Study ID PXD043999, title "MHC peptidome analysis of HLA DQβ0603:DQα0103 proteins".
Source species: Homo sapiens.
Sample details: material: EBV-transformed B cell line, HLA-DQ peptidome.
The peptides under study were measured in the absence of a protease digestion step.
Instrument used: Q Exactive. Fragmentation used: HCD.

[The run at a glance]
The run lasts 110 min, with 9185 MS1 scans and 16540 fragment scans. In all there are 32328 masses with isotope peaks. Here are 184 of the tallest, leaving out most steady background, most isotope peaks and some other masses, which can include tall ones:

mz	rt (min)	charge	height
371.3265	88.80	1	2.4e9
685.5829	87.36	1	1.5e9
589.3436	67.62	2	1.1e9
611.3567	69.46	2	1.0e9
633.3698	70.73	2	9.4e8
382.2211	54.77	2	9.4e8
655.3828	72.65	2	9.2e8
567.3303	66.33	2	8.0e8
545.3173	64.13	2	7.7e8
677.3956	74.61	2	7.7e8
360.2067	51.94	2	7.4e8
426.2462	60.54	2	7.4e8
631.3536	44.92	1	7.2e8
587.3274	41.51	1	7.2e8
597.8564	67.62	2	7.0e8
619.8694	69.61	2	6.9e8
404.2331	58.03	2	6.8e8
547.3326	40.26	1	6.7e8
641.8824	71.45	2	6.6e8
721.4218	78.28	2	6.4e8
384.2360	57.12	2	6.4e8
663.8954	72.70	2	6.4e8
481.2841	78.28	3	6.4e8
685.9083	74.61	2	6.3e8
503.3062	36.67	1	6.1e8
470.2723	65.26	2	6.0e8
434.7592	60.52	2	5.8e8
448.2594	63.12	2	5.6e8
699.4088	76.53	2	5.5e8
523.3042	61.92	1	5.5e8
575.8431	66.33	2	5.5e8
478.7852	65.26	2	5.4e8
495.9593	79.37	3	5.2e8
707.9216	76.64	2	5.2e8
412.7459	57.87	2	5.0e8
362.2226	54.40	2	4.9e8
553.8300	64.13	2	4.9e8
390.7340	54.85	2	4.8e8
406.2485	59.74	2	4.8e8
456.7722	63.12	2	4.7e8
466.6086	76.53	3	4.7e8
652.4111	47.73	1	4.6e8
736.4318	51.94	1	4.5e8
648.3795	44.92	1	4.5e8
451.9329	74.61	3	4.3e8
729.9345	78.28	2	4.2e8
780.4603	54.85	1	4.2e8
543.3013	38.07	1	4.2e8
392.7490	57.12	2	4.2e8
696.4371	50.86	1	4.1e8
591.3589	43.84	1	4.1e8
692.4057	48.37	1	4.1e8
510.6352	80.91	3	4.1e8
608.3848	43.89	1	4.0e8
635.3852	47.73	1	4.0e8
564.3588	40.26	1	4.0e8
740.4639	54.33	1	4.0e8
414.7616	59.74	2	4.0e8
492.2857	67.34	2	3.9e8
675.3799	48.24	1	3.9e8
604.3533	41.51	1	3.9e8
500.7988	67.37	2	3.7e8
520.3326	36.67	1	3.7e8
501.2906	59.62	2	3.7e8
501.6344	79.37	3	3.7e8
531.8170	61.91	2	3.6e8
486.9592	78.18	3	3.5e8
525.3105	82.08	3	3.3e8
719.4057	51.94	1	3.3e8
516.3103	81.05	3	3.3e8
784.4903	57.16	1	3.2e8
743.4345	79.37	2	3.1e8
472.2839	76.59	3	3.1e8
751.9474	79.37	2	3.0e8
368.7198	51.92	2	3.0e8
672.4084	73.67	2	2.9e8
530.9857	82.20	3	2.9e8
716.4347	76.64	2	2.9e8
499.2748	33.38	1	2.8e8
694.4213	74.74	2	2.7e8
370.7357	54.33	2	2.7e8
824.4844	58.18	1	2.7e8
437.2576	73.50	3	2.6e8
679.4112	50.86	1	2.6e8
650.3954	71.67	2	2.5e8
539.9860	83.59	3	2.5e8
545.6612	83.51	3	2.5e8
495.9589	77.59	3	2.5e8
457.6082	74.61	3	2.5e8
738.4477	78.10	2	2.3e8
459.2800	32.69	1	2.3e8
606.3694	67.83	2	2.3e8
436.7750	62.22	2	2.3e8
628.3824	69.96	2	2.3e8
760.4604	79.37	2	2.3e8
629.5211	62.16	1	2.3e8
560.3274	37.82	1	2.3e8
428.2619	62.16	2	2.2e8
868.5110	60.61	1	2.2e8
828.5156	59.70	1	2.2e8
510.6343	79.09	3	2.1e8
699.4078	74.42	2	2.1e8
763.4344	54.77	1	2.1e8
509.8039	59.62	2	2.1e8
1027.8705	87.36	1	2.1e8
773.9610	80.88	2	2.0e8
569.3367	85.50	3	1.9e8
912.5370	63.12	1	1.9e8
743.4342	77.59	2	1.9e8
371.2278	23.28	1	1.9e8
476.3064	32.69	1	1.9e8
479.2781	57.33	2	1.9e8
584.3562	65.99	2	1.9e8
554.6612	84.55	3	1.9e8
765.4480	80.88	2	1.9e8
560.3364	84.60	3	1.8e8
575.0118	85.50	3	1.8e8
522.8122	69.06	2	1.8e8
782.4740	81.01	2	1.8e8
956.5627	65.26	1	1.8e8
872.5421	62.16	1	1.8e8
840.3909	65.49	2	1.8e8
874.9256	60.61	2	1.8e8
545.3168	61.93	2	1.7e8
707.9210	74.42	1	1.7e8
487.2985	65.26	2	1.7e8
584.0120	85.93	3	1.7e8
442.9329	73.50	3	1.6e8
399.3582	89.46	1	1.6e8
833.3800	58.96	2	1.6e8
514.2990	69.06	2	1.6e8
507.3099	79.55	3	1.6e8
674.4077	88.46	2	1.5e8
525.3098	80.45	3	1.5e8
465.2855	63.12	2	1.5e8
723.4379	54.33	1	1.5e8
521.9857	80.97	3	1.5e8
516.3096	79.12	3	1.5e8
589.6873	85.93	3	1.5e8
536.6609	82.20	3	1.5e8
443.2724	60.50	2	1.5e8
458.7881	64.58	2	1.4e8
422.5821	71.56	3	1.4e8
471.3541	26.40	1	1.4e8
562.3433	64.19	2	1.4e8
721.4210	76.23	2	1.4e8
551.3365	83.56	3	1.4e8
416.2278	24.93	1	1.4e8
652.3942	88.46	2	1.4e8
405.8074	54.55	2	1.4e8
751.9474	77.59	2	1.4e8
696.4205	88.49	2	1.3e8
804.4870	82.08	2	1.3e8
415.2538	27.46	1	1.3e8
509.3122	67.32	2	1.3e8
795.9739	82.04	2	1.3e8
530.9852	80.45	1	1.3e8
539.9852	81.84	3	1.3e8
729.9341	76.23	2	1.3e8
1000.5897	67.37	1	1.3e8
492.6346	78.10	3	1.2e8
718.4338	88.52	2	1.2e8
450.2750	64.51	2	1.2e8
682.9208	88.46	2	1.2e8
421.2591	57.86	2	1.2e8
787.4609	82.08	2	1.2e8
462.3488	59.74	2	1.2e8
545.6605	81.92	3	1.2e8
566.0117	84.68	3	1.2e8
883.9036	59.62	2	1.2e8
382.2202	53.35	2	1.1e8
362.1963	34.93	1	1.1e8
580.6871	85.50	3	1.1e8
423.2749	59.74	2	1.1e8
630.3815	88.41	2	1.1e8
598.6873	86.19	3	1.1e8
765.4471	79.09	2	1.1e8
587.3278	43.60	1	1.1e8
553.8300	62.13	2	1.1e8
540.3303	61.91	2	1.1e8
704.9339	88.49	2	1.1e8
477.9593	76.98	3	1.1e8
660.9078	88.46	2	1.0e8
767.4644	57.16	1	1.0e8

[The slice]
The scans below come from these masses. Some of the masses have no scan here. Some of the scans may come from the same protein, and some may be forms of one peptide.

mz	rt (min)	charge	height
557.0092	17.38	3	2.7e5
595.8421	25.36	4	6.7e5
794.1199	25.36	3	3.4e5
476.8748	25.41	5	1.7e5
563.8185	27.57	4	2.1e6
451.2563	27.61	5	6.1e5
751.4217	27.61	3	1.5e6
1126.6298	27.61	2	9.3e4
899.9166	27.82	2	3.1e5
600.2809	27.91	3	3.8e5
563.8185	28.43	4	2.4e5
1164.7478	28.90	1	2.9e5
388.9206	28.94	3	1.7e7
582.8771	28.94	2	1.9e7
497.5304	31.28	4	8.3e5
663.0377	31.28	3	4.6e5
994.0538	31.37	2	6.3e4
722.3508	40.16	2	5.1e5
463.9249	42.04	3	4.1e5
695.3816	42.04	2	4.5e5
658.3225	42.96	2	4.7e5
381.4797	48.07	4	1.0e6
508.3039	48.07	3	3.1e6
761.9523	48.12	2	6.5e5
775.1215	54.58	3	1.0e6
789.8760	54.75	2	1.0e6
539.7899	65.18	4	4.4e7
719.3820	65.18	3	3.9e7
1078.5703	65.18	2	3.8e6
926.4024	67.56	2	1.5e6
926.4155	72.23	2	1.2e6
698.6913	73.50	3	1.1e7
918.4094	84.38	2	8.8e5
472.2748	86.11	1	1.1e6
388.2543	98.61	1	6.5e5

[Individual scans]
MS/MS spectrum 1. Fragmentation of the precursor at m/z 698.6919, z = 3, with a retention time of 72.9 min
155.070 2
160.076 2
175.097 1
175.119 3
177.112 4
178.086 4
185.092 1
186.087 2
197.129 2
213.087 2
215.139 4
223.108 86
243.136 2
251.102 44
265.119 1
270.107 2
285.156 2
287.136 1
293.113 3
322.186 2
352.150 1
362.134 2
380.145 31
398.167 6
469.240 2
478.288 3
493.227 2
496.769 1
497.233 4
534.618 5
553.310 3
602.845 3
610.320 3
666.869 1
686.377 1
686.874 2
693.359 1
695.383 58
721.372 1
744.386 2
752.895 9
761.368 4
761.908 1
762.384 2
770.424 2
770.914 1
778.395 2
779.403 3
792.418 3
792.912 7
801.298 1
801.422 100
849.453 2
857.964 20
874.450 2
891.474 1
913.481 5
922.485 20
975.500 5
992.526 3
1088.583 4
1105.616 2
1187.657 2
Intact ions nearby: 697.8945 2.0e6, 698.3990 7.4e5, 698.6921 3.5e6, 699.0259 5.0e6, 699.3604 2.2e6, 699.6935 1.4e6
Marked peaks:
mz,ion
175.119,y1 +R
322.186,y2 +F
478.288,y3 +R
721.372,y5 +NE
778.395,y6 +G
891.474,y7 +I
992.526,y8 +T
496.769,y8^2
1105.616,y9 +I
553.310,y9^2
602.845,y10^2 +V
666.869,y11^2 +Q
695.383,y12^2 +G
752.895,y13^2 +D
801.422,y14^2 +P
857.964,y15^2 +L
922.485,y16^2 +E
251.102,b2 +SY
380.145,b3 +E
493.227,b4 +L
761.368,y6-NH3
874.450,y7-NH3
975.500,y8-NH3
1088.583,y9-NH3
1187.657,y10-NH3
686.377,y12-H2O^2
686.874,y12-NH3^2
744.386,y13-NH3^2
792.418,y14-H2O^2
792.912,y14-NH3^2
849.453,y15-NH3^2
913.481,y16-H2O^2
362.134,b3-H2O
223.108,a2
352.150,a3
185.092,int. PD-CO
186.087,int. GQ
197.129,int. IT-H2O
213.087,int. PD
215.139,int. IT
243.136,int. EL
265.119,int. YE-CO
270.107,int. PDG
285.156,int. GQV
293.113,int. YE
398.167,int. PDGQ
497.233,int. PDGQV
610.320,int. PDGQVI
Assignment: SYELPDGQVITIGNERFR
Estimated confidence: high, 99%
Other contenders: -

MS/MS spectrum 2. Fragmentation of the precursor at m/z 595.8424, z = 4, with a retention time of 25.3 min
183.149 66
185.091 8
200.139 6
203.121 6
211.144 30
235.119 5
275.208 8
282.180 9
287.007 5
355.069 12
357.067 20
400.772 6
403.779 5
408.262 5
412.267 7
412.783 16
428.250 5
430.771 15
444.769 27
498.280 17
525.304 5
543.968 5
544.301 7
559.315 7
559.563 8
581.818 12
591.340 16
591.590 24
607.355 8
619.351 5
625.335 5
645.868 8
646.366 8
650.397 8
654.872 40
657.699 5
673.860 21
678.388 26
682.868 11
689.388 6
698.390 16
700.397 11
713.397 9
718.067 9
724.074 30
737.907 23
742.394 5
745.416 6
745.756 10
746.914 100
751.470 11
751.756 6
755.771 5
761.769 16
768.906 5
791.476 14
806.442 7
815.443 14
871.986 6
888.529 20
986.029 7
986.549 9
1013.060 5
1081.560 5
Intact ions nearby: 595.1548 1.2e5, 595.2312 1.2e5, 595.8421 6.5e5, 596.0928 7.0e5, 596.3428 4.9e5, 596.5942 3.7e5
Marked peaks:
mz,ion
275.208,y2 +KK
412.267,y3 +H
412.783,y6^2 +KRK
654.872,y10^2
698.390,y11^2 +S
746.914,y12^2 +P
498.280,y12^3
815.443,y13^2 +H
543.968,y13^3
871.986,y14^2 +L
619.351,y15^3 +L
986.029,y16^2 +D
657.699,y16^3
700.397,y17^3 +K
724.074,y18^3 +A
761.769,y19^3 +L
211.144,b2 +PL
282.180,b3 +A
525.304,b5 +KD
751.470,b7 +LL
888.529,b8 +H
444.769,b8^2
745.416,b19^3
645.868,y10-H2O^2
646.366,y10-NH3^2
689.388,y11-H2O^2
737.907,y12-H2O^2
806.442,y13-H2O^2
183.149,a2
591.340,precursor-H2O^4
591.590,precursor-NH3^4
185.091,int. PS
200.139,int. AK
235.119,int. HP
428.250,int. LAKD
544.301,y13^3 isotope
745.756,b19^3 isotope
Assignment: PLAKDLLHPSPEEEKRKHKK
Estimated confidence: high, 99%
Other contenders: -

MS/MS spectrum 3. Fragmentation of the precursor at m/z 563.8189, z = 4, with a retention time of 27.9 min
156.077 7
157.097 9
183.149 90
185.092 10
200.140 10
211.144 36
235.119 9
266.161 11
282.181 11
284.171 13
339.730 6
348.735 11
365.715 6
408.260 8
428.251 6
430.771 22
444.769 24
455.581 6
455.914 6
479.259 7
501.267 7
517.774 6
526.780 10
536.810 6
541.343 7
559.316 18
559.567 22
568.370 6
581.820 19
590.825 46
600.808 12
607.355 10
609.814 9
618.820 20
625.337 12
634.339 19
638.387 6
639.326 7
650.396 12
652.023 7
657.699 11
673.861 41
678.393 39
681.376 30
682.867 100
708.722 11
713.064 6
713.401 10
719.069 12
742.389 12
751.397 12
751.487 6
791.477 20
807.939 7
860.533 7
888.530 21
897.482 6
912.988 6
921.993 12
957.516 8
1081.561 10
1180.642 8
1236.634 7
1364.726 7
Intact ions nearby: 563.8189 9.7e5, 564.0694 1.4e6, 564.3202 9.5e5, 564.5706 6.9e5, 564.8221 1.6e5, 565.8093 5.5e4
Against scan 2, this peptide measures about 128.09 Da lighter. Recurring here: that scan's b2, b3, b8 and b8^2. Shifted by that mass, divided by the ion's charge: that scan's y3 to 284.171 (y2 here), y6^2 to 348.735 (y5^2 here), y10^2 to 590.825 (y9^2 here), y11^2 to 634.339 (y10^2 here), y12^2 to 682.867 (y11^2 here).
Marked peaks:
mz,ion
284.171,y2 +HK
568.370,y4 +RK
348.735,y5^2 +K
1180.642,y9
590.825,y9^2
634.339,y10^2 +S
1364.726,y11 +P
682.867,y11^2
455.581,y11^3
751.397,y12^2 +H
501.267,y12^3
807.939,y13^2 +L
921.993,y15^2 +DL
657.699,y16^3 +K
681.376,y17^3 +A
719.069,y18^3 +L
211.144,b2 +PL
282.181,b3 +A
638.387,b6 +KDL
888.530,b8 +LH
444.769,b8^2
536.810,b10^2 +PS
266.161,y2-H2O
581.820,y9-H2O^2
625.337,y10-H2O^2
673.861,y11-H2O^2
742.389,y12-H2O^2
912.988,y15-H2O^2
183.149,a2
860.533,a8
559.316,precursor-H2O^4
559.567,precursor-NH3^4
157.097,int. PS-CO
185.092,int. PS
200.140,int. AK
235.119,int. HP
428.251,int. LAKD
479.259,int. DLLH
455.914,y11^3 isotope
Assignment: PLAKDLLHPSPEEEKRKHK
Estimated confidence: high, 99%
Other contenders: -

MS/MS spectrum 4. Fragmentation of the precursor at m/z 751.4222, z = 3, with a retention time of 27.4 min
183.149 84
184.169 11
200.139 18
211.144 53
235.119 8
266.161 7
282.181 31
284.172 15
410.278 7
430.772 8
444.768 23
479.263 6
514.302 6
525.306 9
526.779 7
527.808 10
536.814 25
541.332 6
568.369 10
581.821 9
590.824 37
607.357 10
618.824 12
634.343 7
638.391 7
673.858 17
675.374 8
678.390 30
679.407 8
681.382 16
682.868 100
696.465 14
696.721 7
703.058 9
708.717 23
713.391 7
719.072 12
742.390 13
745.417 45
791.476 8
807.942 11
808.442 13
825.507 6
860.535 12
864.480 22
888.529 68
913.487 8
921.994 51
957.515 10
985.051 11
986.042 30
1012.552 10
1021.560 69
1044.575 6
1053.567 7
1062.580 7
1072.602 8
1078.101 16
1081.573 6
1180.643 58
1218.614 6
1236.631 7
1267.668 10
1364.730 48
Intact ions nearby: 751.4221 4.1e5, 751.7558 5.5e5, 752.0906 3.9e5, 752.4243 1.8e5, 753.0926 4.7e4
Same neutral mass as scan 3, at another charge. Recurring here: scan 3's y9, y9^2, y10^2, y11, y11^2, y13^2, y15^2 and y18^3.
Marked peaks:
mz,ion
284.172,y2 +HK
568.369,y4 +RK
696.465,y5 +K
825.507,y6 +E
1180.643,y9 +PEE
590.824,y9^2
1267.668,y10 +S
634.343,y10^2
1364.730,y11 +P
682.868,y11^2
807.942,y13^2 +LH
864.480,y14^2 +L
921.994,y15^2 +D
986.042,y16^2 +K
1021.560,y17^2 +A
1078.101,y18^2 +L
719.072,y18^3
211.144,b2 +PL
282.181,b3 +A
410.278,b4 +K
525.306,b5 +D
638.391,b6 +L
888.529,b8 +LH
444.768,b8^2
1072.602,b10 +PS
536.814,b10^2
985.051,b17^2
1053.567,b18^2 +H
266.161,y2-H2O
581.821,y9-H2O^2
673.858,y11-H2O^2
742.390,y12-H2O^2
913.487,y15-NH3^2
1012.552,y17-H2O^2
527.808,b10-H2O^2
1044.575,b18-H2O^2
183.149,a2
860.535,a8
745.417,precursor-H2O^3
200.139,int. AK
235.119,int. HP
479.263,int. DLLH
808.442,y13^2 isotope
Assignment: PLAKDLLHPSPEEEKRKHK
Estimated confidence: high, 99%
Other contenders: -

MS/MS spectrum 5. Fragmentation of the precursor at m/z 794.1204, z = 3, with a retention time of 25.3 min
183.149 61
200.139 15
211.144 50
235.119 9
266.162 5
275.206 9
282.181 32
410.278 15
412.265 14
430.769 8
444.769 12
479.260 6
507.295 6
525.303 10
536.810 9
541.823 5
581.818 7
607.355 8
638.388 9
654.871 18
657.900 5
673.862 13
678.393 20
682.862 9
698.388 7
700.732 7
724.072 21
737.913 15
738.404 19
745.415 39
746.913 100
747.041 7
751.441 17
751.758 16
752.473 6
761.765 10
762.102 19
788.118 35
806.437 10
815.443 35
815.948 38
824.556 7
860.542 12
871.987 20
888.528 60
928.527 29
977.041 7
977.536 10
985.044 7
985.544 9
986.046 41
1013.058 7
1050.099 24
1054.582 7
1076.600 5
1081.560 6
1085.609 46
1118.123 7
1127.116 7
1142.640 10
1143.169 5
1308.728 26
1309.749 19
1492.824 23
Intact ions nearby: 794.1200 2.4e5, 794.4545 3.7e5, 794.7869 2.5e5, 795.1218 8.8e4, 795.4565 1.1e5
The same neutral mass as scan 2, in a different charge state and at about the same time. Recurring here: scan 2's y10^2, y11^2, y12^2, y13^2, y14^2, y16^2, y18^3 and y19^3.
Marked peaks:
mz,ion
275.206,y2 +KK
412.265,y3 +H
824.556,y6 +KRK
541.823,y8^2 +EE
1308.728,y10 +PE
654.871,y10^2
698.388,y11^2 +S
1492.824,y12 +P
746.913,y12^2
815.443,y13^2 +H
871.987,y14^2 +L
928.527,y15^2 +L
986.046,y16^2 +D
1050.099,y17^2 +K
1085.609,y18^2 +A
724.072,y18^3
761.765,y19^3 +L
211.144,b2 +PL
282.181,b3 +A
410.278,b4 +K
525.303,b5 +D
638.388,b6 +L
888.528,b8 +LH
444.769,b8^2
536.810,b10^2 +PS
985.044,b17^2
737.913,y12-H2O^2
738.404,y12-NH3^2
806.437,y13-H2O^2
977.041,y16-H2O^2
977.536,y16-NH3^2
1076.600,y18-H2O^2
507.295,b5-H2O
183.149,a2
788.118,precursor-H2O^3
200.139,int. AK
235.119,int. HP
266.162,int. KH
479.260,int. DLLH
762.102,y19^3 isotope
815.948,y13^2 isotope
985.544,b17^2 isotope
Assignment: PLAKDLLHPSPEEEKRKHKK
Estimated confidence: high, 99%
Other contenders: -

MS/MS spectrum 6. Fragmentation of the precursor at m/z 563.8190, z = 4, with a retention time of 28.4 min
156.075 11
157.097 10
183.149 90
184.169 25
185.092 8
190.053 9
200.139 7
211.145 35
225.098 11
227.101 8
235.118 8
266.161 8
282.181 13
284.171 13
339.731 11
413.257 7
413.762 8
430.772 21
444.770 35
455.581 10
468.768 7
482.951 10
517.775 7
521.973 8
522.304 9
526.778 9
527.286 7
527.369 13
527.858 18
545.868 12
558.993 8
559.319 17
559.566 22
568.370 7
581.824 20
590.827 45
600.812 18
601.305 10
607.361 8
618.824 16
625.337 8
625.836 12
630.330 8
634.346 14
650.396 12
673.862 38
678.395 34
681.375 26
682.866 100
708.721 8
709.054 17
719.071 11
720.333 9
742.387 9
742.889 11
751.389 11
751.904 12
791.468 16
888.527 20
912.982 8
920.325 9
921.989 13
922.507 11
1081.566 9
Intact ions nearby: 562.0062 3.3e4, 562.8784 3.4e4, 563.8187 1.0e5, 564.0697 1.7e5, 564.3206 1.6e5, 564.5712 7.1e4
The same precursor as scan 3. The peaks in common include scan 3's y9^2, y10^2, y11^2, y11^3, y12^2, y15^2, y17^3 and y18^3.
Marked peaks:
mz,ion
284.171,y2 +HK
568.370,y4 +RK
413.257,y6^2 +EK
590.827,y9^2 +PEE
634.346,y10^2 +S
682.866,y11^2 +P
455.581,y11^3
751.389,y12^2 +H
921.989,y15^2 +DLL
681.375,y17^3 +AK
719.071,y18^3 +L
211.145,b2 +PL
282.181,b3 +A
888.527,b8
444.770,b8^2
266.161,y2-H2O
468.768,y7-H2O^2
581.824,y9-H2O^2
625.337,y10-H2O^2
625.836,y10-NH3^2
673.862,y11-H2O^2
742.387,y12-H2O^2
742.889,y12-NH3^2
912.982,y15-H2O^2
183.149,a2
559.319,precursor-H2O^4
559.566,precursor-NH3^4
157.097,int. PS-CO
185.092,int. PS
200.139,int. AK
227.101,int. PE
235.118,int. HP
Assignment: PLAKDLLHPSPEEEKRKHK
Estimated confidence: high, 99%
Other contenders: -

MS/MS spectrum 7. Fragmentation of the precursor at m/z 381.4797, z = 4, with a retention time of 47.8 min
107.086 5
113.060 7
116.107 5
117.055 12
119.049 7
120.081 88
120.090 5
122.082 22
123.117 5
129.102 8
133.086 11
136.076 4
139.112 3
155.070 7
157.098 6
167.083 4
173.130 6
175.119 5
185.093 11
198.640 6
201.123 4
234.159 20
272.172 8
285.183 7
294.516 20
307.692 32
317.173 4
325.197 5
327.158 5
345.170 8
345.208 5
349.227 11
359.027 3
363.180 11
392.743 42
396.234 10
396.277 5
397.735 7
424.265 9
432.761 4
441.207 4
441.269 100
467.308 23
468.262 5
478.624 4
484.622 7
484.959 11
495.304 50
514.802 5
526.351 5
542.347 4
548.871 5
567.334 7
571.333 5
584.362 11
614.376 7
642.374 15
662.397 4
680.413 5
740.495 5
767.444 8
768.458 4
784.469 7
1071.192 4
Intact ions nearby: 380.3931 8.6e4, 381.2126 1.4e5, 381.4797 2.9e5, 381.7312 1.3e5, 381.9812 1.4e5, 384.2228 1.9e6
Marked peaks:
mz,ion
175.119,y1 +R
272.172,y2 +P
584.362,y5 +VGR
349.227,y6^2 +I
784.469,y7 +S
392.743,y7^2
441.269,y8^2 +P
294.516,y8^3
514.802,y9^2 +F
484.622,y13^3
325.197,b3 +APR
396.234,b4 +A
495.304,b5 +V
642.374,b6 +F
468.262,y4-NH3
567.334,y5-NH3
680.413,y6-NH3
767.444,y7-NH3
432.761,y8-NH3^2
467.308,a5
614.376,a6
129.102,int. VG-CO
157.098,int. VG
167.083,int. PS-H2O
173.130,int. SI-CO
185.093,int. PS
201.123,int. SI
424.265,int. PRAV
571.333,int. PRAVF
120.081,imm. F
484.959,y13^3 isotope
Assignment: APRAVFPSIVGRPR
Estimated confidence: high, 99%
Other contenders: -

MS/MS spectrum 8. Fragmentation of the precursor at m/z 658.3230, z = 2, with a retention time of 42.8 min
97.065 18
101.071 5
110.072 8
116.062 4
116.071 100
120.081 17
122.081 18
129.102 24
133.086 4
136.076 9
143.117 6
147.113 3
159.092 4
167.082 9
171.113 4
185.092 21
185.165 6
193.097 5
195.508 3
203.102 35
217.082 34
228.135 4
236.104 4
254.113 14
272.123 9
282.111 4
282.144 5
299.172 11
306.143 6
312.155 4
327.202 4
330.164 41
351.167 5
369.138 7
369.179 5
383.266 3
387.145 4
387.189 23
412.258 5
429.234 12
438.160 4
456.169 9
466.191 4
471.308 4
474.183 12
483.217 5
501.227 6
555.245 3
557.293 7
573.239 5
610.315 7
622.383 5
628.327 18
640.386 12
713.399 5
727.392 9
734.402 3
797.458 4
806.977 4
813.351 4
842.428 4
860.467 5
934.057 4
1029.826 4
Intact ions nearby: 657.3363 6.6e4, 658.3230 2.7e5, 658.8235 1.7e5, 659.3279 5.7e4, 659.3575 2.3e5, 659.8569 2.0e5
Marked peaks:
mz,ion
116.071,y1 +P
203.102,y2 +S
387.189,y4 +PS
217.082,b2 +SE
330.164,b3 +L
429.234,b4 +V
557.293,b5 +Q
628.327,b6 +A
727.392,b7 +V
185.092,y2-H2O
272.123,y3-H2O
369.179,y4-H2O
312.155,b3-H2O
610.315,b6-H2O
143.117,int. AV-CO
171.113,int. AV
228.135,int. VQ
299.172,int. VQA
412.258,int. LVQA
101.071,imm. Q
Assignment: SELVQAVSDPSSP
Estimated confidence: high, 99%
Other contenders: -

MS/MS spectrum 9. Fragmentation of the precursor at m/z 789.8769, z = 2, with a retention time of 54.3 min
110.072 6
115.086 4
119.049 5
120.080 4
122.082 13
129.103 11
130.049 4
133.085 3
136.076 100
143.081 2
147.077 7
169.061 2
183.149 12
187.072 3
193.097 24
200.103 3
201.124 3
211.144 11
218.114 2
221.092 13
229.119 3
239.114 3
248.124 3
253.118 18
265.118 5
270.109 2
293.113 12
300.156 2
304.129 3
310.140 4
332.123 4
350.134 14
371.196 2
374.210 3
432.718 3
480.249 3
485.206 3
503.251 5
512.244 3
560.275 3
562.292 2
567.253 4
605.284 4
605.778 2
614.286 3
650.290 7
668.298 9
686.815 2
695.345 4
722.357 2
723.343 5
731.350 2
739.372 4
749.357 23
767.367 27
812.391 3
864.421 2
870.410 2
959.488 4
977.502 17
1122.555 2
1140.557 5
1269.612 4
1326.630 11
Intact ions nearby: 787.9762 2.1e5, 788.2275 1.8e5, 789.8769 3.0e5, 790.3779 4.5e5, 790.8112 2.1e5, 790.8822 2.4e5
Marked peaks:
mz,ion
253.118,y2 +YA
310.140,y3 +G
812.391,y7
567.253,b6
668.298,b7 +T
767.367,b8 +V
864.421,b9 +P
432.718,b9^2
977.502,b10 +I
1140.557,b11 +Y
1269.612,b12 +E
1326.630,b13 +G
650.290,b7-H2O
749.357,b8-H2O
959.488,b10-H2O
480.249,b10-H2O^2
1122.555,b11-H2O
739.372,a8
169.061,int. EG-H2O
183.149,int. PI-CO
187.072,int. EG
193.097,int. GY-CO
201.124,int. VT
211.144,int. PI
221.092,int. GY
239.114,int. TH
265.118,int. YE-CO
293.113,int. YE
332.123,int. YEG-H2O
350.134,int. YEG
374.210,int. PIY
503.251,int. PIYE
560.275,int. PIYEG
110.072,imm. H
136.076,imm. Y
Assignment: GDGVTHTVPIYEGYA
Estimated confidence: high, 99%
Other contenders: -

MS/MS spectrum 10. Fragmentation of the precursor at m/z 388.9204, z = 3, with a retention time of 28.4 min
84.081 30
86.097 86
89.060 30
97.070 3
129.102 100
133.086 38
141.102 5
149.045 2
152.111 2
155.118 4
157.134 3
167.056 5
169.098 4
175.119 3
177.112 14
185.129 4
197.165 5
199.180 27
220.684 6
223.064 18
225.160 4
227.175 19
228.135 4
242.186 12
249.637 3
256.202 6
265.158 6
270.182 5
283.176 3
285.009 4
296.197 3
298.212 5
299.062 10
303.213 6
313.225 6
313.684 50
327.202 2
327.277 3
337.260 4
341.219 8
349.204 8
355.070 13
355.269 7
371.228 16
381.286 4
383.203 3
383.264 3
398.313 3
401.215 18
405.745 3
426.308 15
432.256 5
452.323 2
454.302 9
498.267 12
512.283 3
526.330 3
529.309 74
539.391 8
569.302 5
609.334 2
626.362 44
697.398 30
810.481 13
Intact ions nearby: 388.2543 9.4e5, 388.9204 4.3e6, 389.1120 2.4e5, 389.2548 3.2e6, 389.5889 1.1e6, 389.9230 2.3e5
Marked peaks:
mz,ion
303.213,y2 +RK
152.111,y2^2
432.256,y3 +E
529.309,y4 +P
265.158,y4^2
626.362,y5 +P
313.684,y5^2
697.398,y6 +A
349.204,y6^2
810.481,y7 +I
405.745,y7^2
526.330,y9^2 +KI
242.186,b2 +IK
355.269,b3 +I
539.391,b5 +IA
129.102,y1-H2O
512.283,y4-NH3
609.334,y5-NH3
225.160,b2-NH3
337.260,b3-H2O
327.277,a3
141.102,int. AP-CO
157.134,int. IA-CO
169.098,int. AP
185.129,int. IA
199.180,int. II-CO
227.175,int. II
298.212,int. IIA
383.203,int. PER
426.308,int. KIIA
84.081,imm. K-NH3
86.097,imm. L/I
Assignment: IKIIAPPERK
Estimated confidence: high, 99%
Other contenders: -

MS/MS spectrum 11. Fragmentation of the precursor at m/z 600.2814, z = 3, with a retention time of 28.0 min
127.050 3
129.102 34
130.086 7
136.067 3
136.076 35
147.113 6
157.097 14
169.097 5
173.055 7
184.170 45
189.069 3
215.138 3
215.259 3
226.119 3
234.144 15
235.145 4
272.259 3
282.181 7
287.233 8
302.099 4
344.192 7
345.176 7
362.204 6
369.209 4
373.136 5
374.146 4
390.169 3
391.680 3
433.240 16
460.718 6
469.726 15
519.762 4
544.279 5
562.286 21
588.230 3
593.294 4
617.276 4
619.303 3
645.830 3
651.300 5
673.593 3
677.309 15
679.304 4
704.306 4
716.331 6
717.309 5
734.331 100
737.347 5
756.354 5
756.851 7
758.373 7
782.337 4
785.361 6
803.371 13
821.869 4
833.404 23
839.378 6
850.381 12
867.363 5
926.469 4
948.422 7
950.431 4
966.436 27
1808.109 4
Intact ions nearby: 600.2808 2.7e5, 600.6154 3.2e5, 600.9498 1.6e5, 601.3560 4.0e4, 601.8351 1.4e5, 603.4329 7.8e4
Marked peaks:
mz,ion
147.113,y1 +K
234.144,y2 +S
362.204,y3 +Q
433.240,y4 +A
562.286,y5 +E
677.309,y6 +D
734.331,y7 +G
833.404,y8 +V
756.354,y14^2
821.869,y15^2 +M
850.381,y16^2 +G
157.097,b2 +VG
716.331,b7
803.371,b8 +S
966.436,b9 +Y
130.086,y1-NH3
344.192,y3-H2O
345.176,y3-NH3
544.279,y5-H2O
717.309,y7-NH3
785.361,b8-H2O
948.422,b9-H2O
129.102,a2
173.055,int. GD
189.069,int. GM
302.099,int. GDE
373.136,int. GDEA
374.146,int. GMGQ
136.076,imm. Y
756.851,y14^2 isotope
Assignment: VGMGQKDSYVGDEAQSK
Estimated confidence: high, 99%
Other contenders: -

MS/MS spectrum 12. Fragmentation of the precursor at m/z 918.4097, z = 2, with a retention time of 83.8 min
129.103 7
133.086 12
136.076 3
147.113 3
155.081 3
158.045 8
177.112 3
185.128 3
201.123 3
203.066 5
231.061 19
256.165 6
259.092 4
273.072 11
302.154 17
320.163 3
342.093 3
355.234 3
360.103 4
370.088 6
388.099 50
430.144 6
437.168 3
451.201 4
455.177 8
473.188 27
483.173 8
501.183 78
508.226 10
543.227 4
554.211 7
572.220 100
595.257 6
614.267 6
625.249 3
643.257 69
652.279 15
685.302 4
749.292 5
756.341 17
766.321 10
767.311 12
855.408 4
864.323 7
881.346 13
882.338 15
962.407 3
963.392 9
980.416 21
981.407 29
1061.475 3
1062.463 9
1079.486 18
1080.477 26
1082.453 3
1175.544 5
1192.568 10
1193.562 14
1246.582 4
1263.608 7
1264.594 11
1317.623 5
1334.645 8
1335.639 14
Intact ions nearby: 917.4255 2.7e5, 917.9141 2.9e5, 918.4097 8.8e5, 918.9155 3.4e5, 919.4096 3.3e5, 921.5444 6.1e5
Marked peaks:
mz,ion
767.311,y8
882.338,y9 +D
981.407,y10 +V
1080.477,y11 +V
1193.562,y12 +L
1264.594,y13 +A
1335.639,y14 +A
158.045,b1 +[+42.0106]-D
273.072,b2 +D
388.099,b3 +D
501.183,b4 +I
572.220,b5 +A
643.257,b6 +A
756.341,b7 +L
855.408,b8 +V
201.123,y2-NH3
1062.463,y11-H2O
1175.544,y12-H2O
1246.582,y13-H2O
1317.623,y14-H2O
370.088,b3-H2O
483.173,b4-H2O
554.211,b5-H2O
625.249,b6-H2O
360.103,a3
473.188,a4
185.128,int. IA
203.066,int. DD-CO
231.061,int. DD
256.165,int. IAA
355.234,int. AALV
Assignment: [+42.0106]-DDDIAALVVDNGSGMCKA
Estimated confidence: high, 99%
Other contenders: -

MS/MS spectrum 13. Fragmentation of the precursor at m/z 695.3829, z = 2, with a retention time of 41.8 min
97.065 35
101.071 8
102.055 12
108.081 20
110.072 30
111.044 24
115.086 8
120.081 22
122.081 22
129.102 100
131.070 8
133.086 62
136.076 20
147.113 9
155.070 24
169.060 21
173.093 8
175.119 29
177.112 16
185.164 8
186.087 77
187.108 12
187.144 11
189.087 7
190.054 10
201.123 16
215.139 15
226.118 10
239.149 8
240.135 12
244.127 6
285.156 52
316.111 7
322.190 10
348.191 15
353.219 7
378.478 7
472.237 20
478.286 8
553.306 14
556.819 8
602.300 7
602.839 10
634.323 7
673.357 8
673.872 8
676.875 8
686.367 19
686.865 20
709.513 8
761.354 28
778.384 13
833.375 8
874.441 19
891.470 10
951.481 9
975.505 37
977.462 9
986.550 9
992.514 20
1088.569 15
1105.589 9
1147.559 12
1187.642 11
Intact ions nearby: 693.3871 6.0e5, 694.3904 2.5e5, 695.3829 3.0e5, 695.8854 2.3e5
Against scan 1, the neutral mass is about 704.30 Da lighter. Shared peaks include scan 1's y1, y2, y3, y6, y7, y8, y9^2 and y10^2.
Marked peaks:
mz,ion
175.119,y1 +R
322.190,y2 +F
478.286,y3 +R
778.384,y6 +GNE
891.470,y7 +I
992.514,y8 +T
1105.589,y9 +I
553.306,y9^2
602.839,y10^2 +V
186.087,b2 +GQ
285.156,b3 +V
761.354,y6-NH3
874.441,y7-NH3
975.505,y8-NH3
1088.569,y9-NH3
1187.642,y10-NH3
169.060,b2-NH3
686.367,precursor-H2O^2
686.865,precursor-NH3^2
101.071,imm. Q
102.055,imm. E
120.081,imm. F
Assignment: GQVITIGNERFR
Estimated confidence: high, 99%
Other contenders: -

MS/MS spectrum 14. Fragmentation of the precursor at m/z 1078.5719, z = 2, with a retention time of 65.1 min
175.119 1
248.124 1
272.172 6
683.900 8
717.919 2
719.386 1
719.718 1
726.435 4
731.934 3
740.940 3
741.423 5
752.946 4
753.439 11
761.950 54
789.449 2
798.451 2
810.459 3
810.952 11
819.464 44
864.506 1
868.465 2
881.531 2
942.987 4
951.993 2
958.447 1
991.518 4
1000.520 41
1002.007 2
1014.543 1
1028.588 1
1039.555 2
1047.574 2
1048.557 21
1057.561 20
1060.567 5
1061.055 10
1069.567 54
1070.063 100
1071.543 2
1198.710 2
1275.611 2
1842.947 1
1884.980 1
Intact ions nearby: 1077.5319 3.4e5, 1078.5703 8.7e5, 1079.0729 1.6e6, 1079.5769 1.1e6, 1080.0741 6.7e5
Relative to scan 7, the neutral mass is about 633.24 Da heavier. Recurring here: scan 7's y1 and y2. Shifted by that mass: scan 7's b3 to 958.447 (b10 here), b6 to 1275.611 (b13 here).
Marked peaks:
mz,ion
175.119,y1 +R
272.172,y2 +P
881.531,y8
1028.588,y9 +F
1198.710,y11 +AV
726.435,y13^2 +PR
761.950,y14^2 +A
819.464,y15^2 +D
1014.543,y19^2
958.447,b10
1275.611,b13 +AVF
1884.980,b19
942.987,b19^2
991.518,b20^2 +P
864.506,y8-NH3
717.919,y13-NH3^2
752.946,y14-H2O^2
753.439,y14-NH3^2
810.459,y15-H2O^2
810.952,y15-NH3^2
868.465,y16-NH3^2
1069.567,precursor-H2O^2
1070.063,precursor-NH3^2
Assignment: AGFAGDDAPRAVFPSIVGRPR
Estimated confidence: fairly high, 90%
Other contenders: -

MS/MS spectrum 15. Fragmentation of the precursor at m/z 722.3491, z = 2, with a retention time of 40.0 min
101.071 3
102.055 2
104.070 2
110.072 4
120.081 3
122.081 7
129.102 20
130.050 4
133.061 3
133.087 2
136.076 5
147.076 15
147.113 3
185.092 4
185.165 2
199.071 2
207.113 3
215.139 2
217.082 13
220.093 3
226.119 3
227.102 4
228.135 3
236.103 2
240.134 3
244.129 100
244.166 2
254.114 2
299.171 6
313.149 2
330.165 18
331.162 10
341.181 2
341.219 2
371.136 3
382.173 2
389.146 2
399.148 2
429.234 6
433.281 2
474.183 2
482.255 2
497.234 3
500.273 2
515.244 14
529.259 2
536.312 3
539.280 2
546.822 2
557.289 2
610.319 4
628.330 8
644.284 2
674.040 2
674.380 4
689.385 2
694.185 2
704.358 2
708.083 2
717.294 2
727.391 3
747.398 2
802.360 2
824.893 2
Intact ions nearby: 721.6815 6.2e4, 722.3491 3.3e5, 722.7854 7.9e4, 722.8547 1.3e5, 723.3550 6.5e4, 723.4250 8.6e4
Against scan 8, the neutral mass is about 128.05 Da heavier. Recurring here: scan 8's b2, b3, b4, b5, b6 and b7. Moved by the same mass: that scan's y1 to 244.129 (y2 here), y2 to 331.162 (y3 here), y4 to 515.244 (y5 here).
Marked peaks:
mz,ion
147.076,y1 +Q
244.129,y2 +P
331.162,y3 +S
515.244,y5 +PS
717.294,y7 +SD
217.082,b2 +SE
330.165,b3 +L
429.234,b4 +V
557.289,b5 +Q
628.330,b6 +A
727.391,b7 +V
130.050,y1-NH3
226.119,y2-H2O
227.102,y2-NH3
313.149,y3-H2O
497.234,y5-H2O
199.071,b2-H2O
539.280,b5-H2O
610.319,b6-H2O
185.092,int. PS
228.135,int. VQ
299.171,int. VQA
341.219,int. LVQ
101.071,imm. Q
102.055,imm. E
Assignment: SELVQAVSDPSSPQ
Estimated confidence: high, 99%
Other contenders: -

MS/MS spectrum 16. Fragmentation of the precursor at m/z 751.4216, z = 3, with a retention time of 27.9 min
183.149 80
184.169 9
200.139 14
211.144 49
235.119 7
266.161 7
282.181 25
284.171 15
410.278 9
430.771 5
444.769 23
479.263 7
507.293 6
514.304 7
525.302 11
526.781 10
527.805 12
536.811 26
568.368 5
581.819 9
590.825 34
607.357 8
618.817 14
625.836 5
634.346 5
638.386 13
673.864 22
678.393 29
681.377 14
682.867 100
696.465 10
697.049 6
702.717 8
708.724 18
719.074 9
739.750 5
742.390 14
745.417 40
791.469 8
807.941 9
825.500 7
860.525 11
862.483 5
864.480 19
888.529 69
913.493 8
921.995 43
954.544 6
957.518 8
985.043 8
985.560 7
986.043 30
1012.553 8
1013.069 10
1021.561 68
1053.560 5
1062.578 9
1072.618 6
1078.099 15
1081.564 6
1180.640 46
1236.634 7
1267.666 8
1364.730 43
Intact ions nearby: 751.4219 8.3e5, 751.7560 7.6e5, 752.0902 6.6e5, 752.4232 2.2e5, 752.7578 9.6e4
The same precursor as scan 4. Recurring here: scan 4's y11^2, y13^2, y14^2, y15^2, y16^2, y17^2, y18^2 and y18^3.
Marked peaks:
mz,ion
284.171,y2 +HK
568.368,y4 +RK
696.465,y5 +K
825.500,y6 +E
954.544,y7 +E
1180.640,y9 +PE
590.825,y9^2
1267.666,y10 +S
634.346,y10^2
1364.730,y11 +P
682.867,y11^2
807.941,y13^2 +LH
864.480,y14^2 +L
921.995,y15^2 +D
986.043,y16^2 +K
1021.561,y17^2 +A
681.377,y17^3
1078.099,y18^2 +L
719.074,y18^3
211.144,b2 +PL
282.181,b3 +A
410.278,b4 +K
525.302,b5 +D
638.386,b6 +L
888.529,b8 +LH
444.769,b8^2
1072.618,b10 +PS
536.811,b10^2
985.043,b17^2
266.161,y2-H2O
581.819,y9-H2O^2
673.864,y11-H2O^2
742.390,y12-H2O^2
1012.553,y17-H2O^2
507.293,b5-H2O
527.805,b10-H2O^2
183.149,a2
745.417,precursor-H2O^3
200.139,int. AK
235.119,int. HP
479.263,int. DLLH
Assignment: PLAKDLLHPSPEEEKRKHK
Estimated confidence: high, 99%
Other contenders: -

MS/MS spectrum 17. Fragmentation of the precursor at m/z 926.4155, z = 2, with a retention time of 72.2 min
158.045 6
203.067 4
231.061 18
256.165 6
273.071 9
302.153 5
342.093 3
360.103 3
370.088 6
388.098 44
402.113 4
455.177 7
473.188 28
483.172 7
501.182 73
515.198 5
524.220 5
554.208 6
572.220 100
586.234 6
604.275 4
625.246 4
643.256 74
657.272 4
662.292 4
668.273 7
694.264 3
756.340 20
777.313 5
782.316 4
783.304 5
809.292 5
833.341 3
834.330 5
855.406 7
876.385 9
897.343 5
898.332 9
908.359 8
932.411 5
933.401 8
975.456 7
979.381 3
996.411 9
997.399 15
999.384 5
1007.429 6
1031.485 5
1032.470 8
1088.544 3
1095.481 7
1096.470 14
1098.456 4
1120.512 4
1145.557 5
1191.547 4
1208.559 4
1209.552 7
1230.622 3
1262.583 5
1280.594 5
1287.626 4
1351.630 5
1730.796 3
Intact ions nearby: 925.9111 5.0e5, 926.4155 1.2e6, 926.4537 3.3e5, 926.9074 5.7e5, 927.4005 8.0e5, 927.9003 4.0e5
Compared with scan 12, the neutral mass is about 16.01 Da heavier. Recurring here: scan 12's b1, b2, b3, b4, b5, b6, b7 and b8. Shifted by that mass: that scan's y8 to 783.304, y9 to 898.332, y10 to 997.399, y11 to 1096.470, y12 to 1209.552.
Marked peaks:
mz,ion
783.304,y8
898.332,y9 +D
997.399,y10 +V
1096.470,y11 +V
1209.552,y12 +L
1280.594,y13 +A
1351.630,y14 +A
158.045,b1 +[+42.0106]-D
273.071,b2 +D
388.098,b3 +D
501.182,b4 +I
572.220,b5 +A
643.256,b6 +A
756.340,b7 +L
855.406,b8 +V
1032.470,y11-CH4SO
1145.557,y12-CH4SO
1191.547,y12-H2O
1262.583,y13-H2O
1287.626,y14-CH4SO
370.088,b3-H2O
483.172,b4-H2O
554.208,b5-H2O
625.246,b6-H2O
360.103,a3
473.188,a4
203.067,int. DD-CO
231.061,int. DD
256.165,int. IAA
Assignment: [+42.0106]-DDDIAALVVDNGSGM[+15.9949]CKA
Estimated confidence: fairly high, 90%
Other contenders: -

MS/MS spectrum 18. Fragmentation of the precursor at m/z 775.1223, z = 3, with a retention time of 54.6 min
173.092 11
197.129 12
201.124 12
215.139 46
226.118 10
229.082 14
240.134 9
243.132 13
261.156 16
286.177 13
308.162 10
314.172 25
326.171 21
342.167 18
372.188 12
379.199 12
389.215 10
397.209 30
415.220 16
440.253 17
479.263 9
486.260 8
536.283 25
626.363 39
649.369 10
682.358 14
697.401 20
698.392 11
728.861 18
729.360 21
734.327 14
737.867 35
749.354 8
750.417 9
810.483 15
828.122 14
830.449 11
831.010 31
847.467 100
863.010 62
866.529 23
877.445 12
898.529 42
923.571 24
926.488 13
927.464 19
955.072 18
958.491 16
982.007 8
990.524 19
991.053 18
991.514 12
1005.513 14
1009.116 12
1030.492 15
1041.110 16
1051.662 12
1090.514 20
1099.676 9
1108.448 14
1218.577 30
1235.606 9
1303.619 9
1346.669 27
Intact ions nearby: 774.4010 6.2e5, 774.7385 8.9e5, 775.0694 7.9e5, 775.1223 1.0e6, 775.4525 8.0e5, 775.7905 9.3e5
Relative to scan 10, this peptide measures about 1158.61 Da heavier. Recurring here: that scan's y5, y6 and y7.
Marked peaks:
mz,ion
626.363,y5
697.401,y6 +A
810.483,y7 +I
923.571,y8 +I
1051.662,y9 +K
863.010,y15^2
898.529,y16^2 +A
955.072,y17^2 +L
1041.110,y19^2 +TA
243.132,b2 +EI
415.220,b4 +TA
831.010,y15-CH4SO^2
866.529,y16-CH4SO^2
1009.116,y19-CH4SO^2
326.171,b3-H2O
397.209,b4-H2O
215.139,a2
286.177,int. ITA
Assignment: EITALAPSTM[+15.9949]KIKIIAPPERK
Estimated confidence: fairly high, 90%
Other contenders: -

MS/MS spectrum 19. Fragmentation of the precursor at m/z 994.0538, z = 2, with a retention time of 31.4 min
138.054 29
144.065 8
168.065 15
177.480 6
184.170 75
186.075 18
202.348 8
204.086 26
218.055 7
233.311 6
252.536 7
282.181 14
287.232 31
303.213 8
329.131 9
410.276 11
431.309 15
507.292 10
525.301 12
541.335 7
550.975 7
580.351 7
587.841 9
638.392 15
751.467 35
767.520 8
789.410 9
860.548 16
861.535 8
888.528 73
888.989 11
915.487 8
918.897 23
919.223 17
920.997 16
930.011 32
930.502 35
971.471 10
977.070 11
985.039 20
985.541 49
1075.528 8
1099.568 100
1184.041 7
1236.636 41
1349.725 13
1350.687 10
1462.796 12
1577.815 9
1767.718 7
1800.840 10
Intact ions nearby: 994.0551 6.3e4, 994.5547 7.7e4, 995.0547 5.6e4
Compared with scan 16, the neutral mass is about 265.15 Da lighter. The peaks in common include that scan's b3, b4, b5, b6 and b8. Shifted by that mass, divided by the ion's charge: scan 16's y4 to 303.213 (y2 here), y5 to 431.309 (y3 here), y9 to 915.487 (y7 here), y11 to 1099.568 (y9 here), y15^2 to 789.410 (y13^2 here).
Marked peaks:
mz,ion
303.213,y2 +RK
431.309,y3 +K
915.487,y7
1099.568,y9 +PS
1236.636,y10 +H
1349.725,y11 +L
1462.796,y12 +L
1577.815,y13 +D
789.410,y13^2
888.989,y15^2 +AK
282.181,b3 +PLA
410.276,b4 +K
525.301,b5 +D
638.392,b6 +L
751.467,b7 +L
888.528,b8 +H
920.997,b16^2
507.292,b5-H2O
985.039,precursor-H2O^2
985.541,precursor-NH3^2
Assignment: PLAKDLLHPSPEEEKRK
Estimated confidence: high, 99%
Other contenders: -

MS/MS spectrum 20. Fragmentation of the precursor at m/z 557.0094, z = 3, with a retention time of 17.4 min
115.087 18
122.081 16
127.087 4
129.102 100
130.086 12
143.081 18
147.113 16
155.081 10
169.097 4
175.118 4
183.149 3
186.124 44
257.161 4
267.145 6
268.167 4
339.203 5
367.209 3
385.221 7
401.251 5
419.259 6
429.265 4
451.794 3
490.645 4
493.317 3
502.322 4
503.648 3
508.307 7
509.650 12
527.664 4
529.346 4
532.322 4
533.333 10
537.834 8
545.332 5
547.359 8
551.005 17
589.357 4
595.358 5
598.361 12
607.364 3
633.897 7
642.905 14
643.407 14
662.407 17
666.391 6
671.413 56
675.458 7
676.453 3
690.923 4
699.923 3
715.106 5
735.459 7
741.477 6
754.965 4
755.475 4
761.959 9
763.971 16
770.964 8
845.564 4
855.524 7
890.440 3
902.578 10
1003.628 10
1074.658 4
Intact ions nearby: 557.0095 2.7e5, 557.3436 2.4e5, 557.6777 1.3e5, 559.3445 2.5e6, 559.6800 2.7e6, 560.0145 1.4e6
Marked peaks:
mz,ion
147.113,y1 +K
419.259,y4 +SGK
547.359,y5 +K
675.458,y6 +K
845.564,y8 +GI
902.578,y9 +G
451.794,y9^2
1003.628,y10 +T
502.322,y10^2
1074.658,y11 +A
537.834,y11^2
642.905,y13^2 +PL
671.413,y14^2 +G
735.459,y15^2 +K
490.645,y15^3
763.971,y16^2 +G
509.650,y16^3
533.333,y17^3 +A
143.081,b2 +AA
385.221,b5 +GKG
595.358,b7 +PL
666.391,b8 +A
761.959,b17^2
129.102,y1-H2O
130.086,y1-NH3
401.251,y4-H2O
529.346,y5-H2O
493.317,y10-H2O^2
633.897,y13-H2O^2
662.407,y14-H2O^2
754.965,y16-H2O^2
367.209,b5-H2O
115.087,a2
551.005,precursor-H2O^3
127.087,int. GP-CO
155.081,int. GP
186.124,int. GK
257.161,int. AGK
268.167,int. GPL
339.203,int. GPLA
643.407,y13^2 isotope
Assignment: AAGKGPLATGGIKKSGKK
Estimated confidence: high, 99%
Other contenders: -

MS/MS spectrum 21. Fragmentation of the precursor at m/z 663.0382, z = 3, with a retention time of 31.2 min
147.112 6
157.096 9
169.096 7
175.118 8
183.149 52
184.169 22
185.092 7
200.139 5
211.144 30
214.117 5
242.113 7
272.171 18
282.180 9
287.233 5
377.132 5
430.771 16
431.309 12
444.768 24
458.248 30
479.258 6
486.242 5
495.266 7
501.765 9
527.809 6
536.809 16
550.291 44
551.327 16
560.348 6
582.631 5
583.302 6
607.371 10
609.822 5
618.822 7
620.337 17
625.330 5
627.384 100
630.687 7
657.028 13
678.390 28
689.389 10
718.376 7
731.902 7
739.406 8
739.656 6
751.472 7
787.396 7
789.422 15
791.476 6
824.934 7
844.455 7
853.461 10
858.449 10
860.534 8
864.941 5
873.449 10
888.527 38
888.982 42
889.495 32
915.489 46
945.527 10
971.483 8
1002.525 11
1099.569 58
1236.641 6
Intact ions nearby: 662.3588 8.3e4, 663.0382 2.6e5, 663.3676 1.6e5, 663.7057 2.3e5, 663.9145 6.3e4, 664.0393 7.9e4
Same neutral mass as scan 19, in a different charge state and at about the same time. Recurring here: scan 19's b7, b8, y3, y7, y9, y10, y13^2 and y15^2.
Marked peaks:
mz,ion
147.112,y1 +K
431.309,y3 +KR
560.348,y4 +E
689.389,y5 +E
915.489,y7 +PE
458.248,y7^2
1002.525,y8 +S
501.765,y8^2
1099.569,y9 +P
550.291,y9^2
1236.641,y10 +H
618.822,y10^2
731.902,y12^2 +LL
789.422,y13^2 +D
853.461,y14^2 +K
888.982,y15^2 +A
945.527,y16^2 +L
630.687,y16^3
211.144,b2 +PL
282.180,b3 +A
751.472,b7
888.527,b8 +H
444.768,b8^2
536.809,b10^2 +PS
609.822,y10-H2O^2
844.455,y14-H2O^2
527.809,b10-H2O^2
183.149,a2
860.534,a8
657.028,precursor-H2O^3
157.096,int. PS-CO
185.092,int. PS
200.139,int. AK
479.258,int. DLLH
Assignment: PLAKDLLHPSPEEEKRK
Estimated confidence: high, 99%
Other contenders: -

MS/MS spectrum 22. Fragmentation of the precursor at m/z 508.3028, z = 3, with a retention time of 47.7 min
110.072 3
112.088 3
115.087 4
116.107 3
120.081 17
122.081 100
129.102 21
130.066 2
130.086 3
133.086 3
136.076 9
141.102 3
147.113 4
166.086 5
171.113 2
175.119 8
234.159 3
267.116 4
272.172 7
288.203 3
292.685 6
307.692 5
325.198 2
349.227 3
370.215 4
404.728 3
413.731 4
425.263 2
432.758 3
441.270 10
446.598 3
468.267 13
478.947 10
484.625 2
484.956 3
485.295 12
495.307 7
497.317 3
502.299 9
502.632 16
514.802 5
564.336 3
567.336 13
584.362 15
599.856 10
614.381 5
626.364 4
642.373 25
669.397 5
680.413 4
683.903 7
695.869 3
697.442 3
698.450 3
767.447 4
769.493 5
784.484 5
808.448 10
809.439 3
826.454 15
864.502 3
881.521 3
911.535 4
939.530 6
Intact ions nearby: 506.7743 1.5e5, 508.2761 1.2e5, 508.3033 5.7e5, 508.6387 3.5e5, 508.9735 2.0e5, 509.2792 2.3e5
Same neutral mass as scan 7, at another charge and at about the same time. Recurring here: scan 7's y1, y2, y5, y6^2, y7, y8^2, y9^2 and y13^3.
Marked peaks:
mz,ion
175.119,y1 +R
272.172,y2 +P
485.295,y4 +GR
584.362,y5 +V
292.685,y5^2
697.442,y6 +I
349.227,y6^2
784.484,y7 +S
881.521,y8 +P
441.270,y8^2
514.802,y9^2 +F
564.336,y10^2 +V
599.856,y11^2 +A
484.625,y13^3 +PR
325.198,b3 +APR
495.307,b5 +AV
642.373,b6 +F
370.215,b7^2 +P
826.454,b8 +S
413.731,b8^2
939.530,b9 +I
626.364,b12^2 +VGR
468.267,y4-NH3
567.336,y5-NH3
680.413,y6-NH3
767.447,y7-NH3
864.502,y8-NH3
432.758,y8-NH3^2
669.397,y12-NH3^2
808.448,b8-H2O
809.439,b8-NH3
404.728,b8-H2O^2
141.102,a2
614.381,a6
502.299,precursor-H2O^3
502.632,precursor-NH3^3
171.113,int. AV
112.088,imm. R-NH3
120.081,imm. F
484.956,y13^3 isotope
Assignment: APRAVFPSIVGRPR
Estimated confidence: high, 99%
Other contenders: -

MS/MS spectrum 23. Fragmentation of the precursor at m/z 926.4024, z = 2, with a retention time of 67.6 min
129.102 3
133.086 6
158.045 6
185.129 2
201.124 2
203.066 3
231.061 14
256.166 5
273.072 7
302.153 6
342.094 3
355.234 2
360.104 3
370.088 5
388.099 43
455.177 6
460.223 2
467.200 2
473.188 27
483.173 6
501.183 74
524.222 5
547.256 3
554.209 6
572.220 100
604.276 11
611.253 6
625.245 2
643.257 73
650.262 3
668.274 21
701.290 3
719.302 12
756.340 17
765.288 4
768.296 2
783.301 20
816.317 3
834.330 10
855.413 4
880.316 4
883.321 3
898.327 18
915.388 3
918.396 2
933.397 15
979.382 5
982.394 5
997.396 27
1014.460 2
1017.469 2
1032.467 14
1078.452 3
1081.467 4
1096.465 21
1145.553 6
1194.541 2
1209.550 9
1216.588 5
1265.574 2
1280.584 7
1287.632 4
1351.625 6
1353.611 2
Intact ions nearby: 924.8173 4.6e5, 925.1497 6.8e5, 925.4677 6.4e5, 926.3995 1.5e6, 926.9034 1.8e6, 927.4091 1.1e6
Same precursor as scan 17, but 5 min earlier. Recurring here: that scan's b8, y8, y9, y10, y11, y12, y13 and y14.
Marked peaks:
mz,ion
783.301,y8
898.327,y9 +D
997.396,y10 +V
1096.465,y11 +V
1209.550,y12 +L
1280.584,y13 +A
1351.625,y14 +A
158.045,b1 +[+42.0106]-D
273.072,b2 +D
388.099,b3 +D
501.183,b4 +I
572.220,b5 +A
643.257,b6 +A
756.340,b7 +L
855.413,b8 +V
201.124,y2-NH3
765.288,y8-H2O
880.316,y9-H2O
979.382,y10-H2O
1078.452,y11-H2O
1145.553,y12-CH4SO
1287.632,y14-CH4SO
370.088,b3-H2O
483.173,b4-H2O
554.209,b5-H2O
625.245,b6-H2O
360.104,a3
473.188,a4
185.129,int. IA
203.066,int. DD-CO
231.061,int. DD
256.166,int. IAA
355.234,int. AALV
Assignment: [+42.0106]-DDDIAALVVDNGSGM[+15.9949]CKA
Estimated confidence: fairly high, 90%
Other contenders: -

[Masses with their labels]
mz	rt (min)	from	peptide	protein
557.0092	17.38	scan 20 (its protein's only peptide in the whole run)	AAGKGPLATGGIKKSGKK	TMA7 (rests on one peptide)
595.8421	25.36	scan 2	PLAKDLLHPSPEEEKRKHKK	RPS27
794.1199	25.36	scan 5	PLAKDLLHPSPEEEKRKHKK	RPS27
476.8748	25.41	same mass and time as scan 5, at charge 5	PLAKDLLHPSPEEEKRKHKK	RPS27
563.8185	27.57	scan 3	PLAKDLLHPSPEEEKRKHK	RPS27
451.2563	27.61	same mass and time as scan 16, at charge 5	PLAKDLLHPSPEEEKRKHK	RPS27
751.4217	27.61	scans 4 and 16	PLAKDLLHPSPEEEKRKHK	RPS27
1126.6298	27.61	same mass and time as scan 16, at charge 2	PLAKDLLHPSPEEEKRKHK	RPS27
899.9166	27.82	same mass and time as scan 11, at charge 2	VGMGQKDSYVGDEAQSK	ACTB (or a close relative)
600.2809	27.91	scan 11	VGMGQKDSYVGDEAQSK	ACTB (or a close relative)
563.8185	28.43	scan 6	PLAKDLLHPSPEEEKRKHK	RPS27
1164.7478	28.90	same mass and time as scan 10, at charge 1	IKIIAPPERK	ACTB (or a close relative)
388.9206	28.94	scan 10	IKIIAPPERK	ACTB (or a close relative)
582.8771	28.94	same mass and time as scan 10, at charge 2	IKIIAPPERK	ACTB (or a close relative)
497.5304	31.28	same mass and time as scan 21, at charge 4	PLAKDLLHPSPEEEKRK	RPS27
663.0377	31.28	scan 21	PLAKDLLHPSPEEEKRK	RPS27
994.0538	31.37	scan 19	PLAKDLLHPSPEEEKRK	RPS27
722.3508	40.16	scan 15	SELVQAVSDPSSPQ	TPP1
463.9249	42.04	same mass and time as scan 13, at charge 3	GQVITIGNERFR	ACTB (or a close relative)
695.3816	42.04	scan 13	GQVITIGNERFR	ACTB (or a close relative)
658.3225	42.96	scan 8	SELVQAVSDPSSP	TPP1
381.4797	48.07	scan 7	APRAVFPSIVGRPR	ACTB (or a close relative)
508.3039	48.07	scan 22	APRAVFPSIVGRPR	ACTB (or a close relative)
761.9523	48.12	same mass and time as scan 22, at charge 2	APRAVFPSIVGRPR	ACTB (or a close relative)
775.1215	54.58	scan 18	EITALAPSTM[+15.9949]KIKIIAPPERK	ACTB (or a close relative)
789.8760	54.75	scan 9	GDGVTHTVPIYEGYA	ACTB (or a close relative)
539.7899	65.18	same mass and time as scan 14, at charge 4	AGFAGDDAPRAVFPSIVGRPR	ACTB (or a close relative)
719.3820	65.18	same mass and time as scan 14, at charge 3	AGFAGDDAPRAVFPSIVGRPR	ACTB (or a close relative)
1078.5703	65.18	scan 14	AGFAGDDAPRAVFPSIVGRPR	ACTB (or a close relative)
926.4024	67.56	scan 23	[+42.0106]-DDDIAALVVDNGSGM[+15.9949]CKA	ACTB
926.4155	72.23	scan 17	[+42.0106]-DDDIAALVVDNGSGM[+15.9949]CKA	ACTB
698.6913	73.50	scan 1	SYELPDGQVITIGNERFR	ACTB (or a close relative)
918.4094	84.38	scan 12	[+42.0106]-DDDIAALVVDNGSGMCKA	ACTB
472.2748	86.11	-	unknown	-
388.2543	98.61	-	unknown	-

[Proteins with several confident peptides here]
- Scans 1, 7, 9, 10, 11, 12, 13, 14, 17, 18, 22 and 23: 9 peptides of Actin, cytoplasmic 1 (ACTB, P60709). These scans cover residues 2-39, 45-61, 156-170, 239-256 and 316-336 of its 375 residues. 8 of the peptides could also come from a close relative.
- Scans 2, 3, 4, 5, 6, 16, 19 and 21: 3 peptides of Small ribosomal subunit protein eS27 (RPS27, P42677). These scans cover residues 2-21 of its 84 residues.
- Scans 8 and 15: 2 peptides of Tripeptidyl-peptidase 1 (TPP1, O14773). These scans cover residues 62-75 of its 563 residues.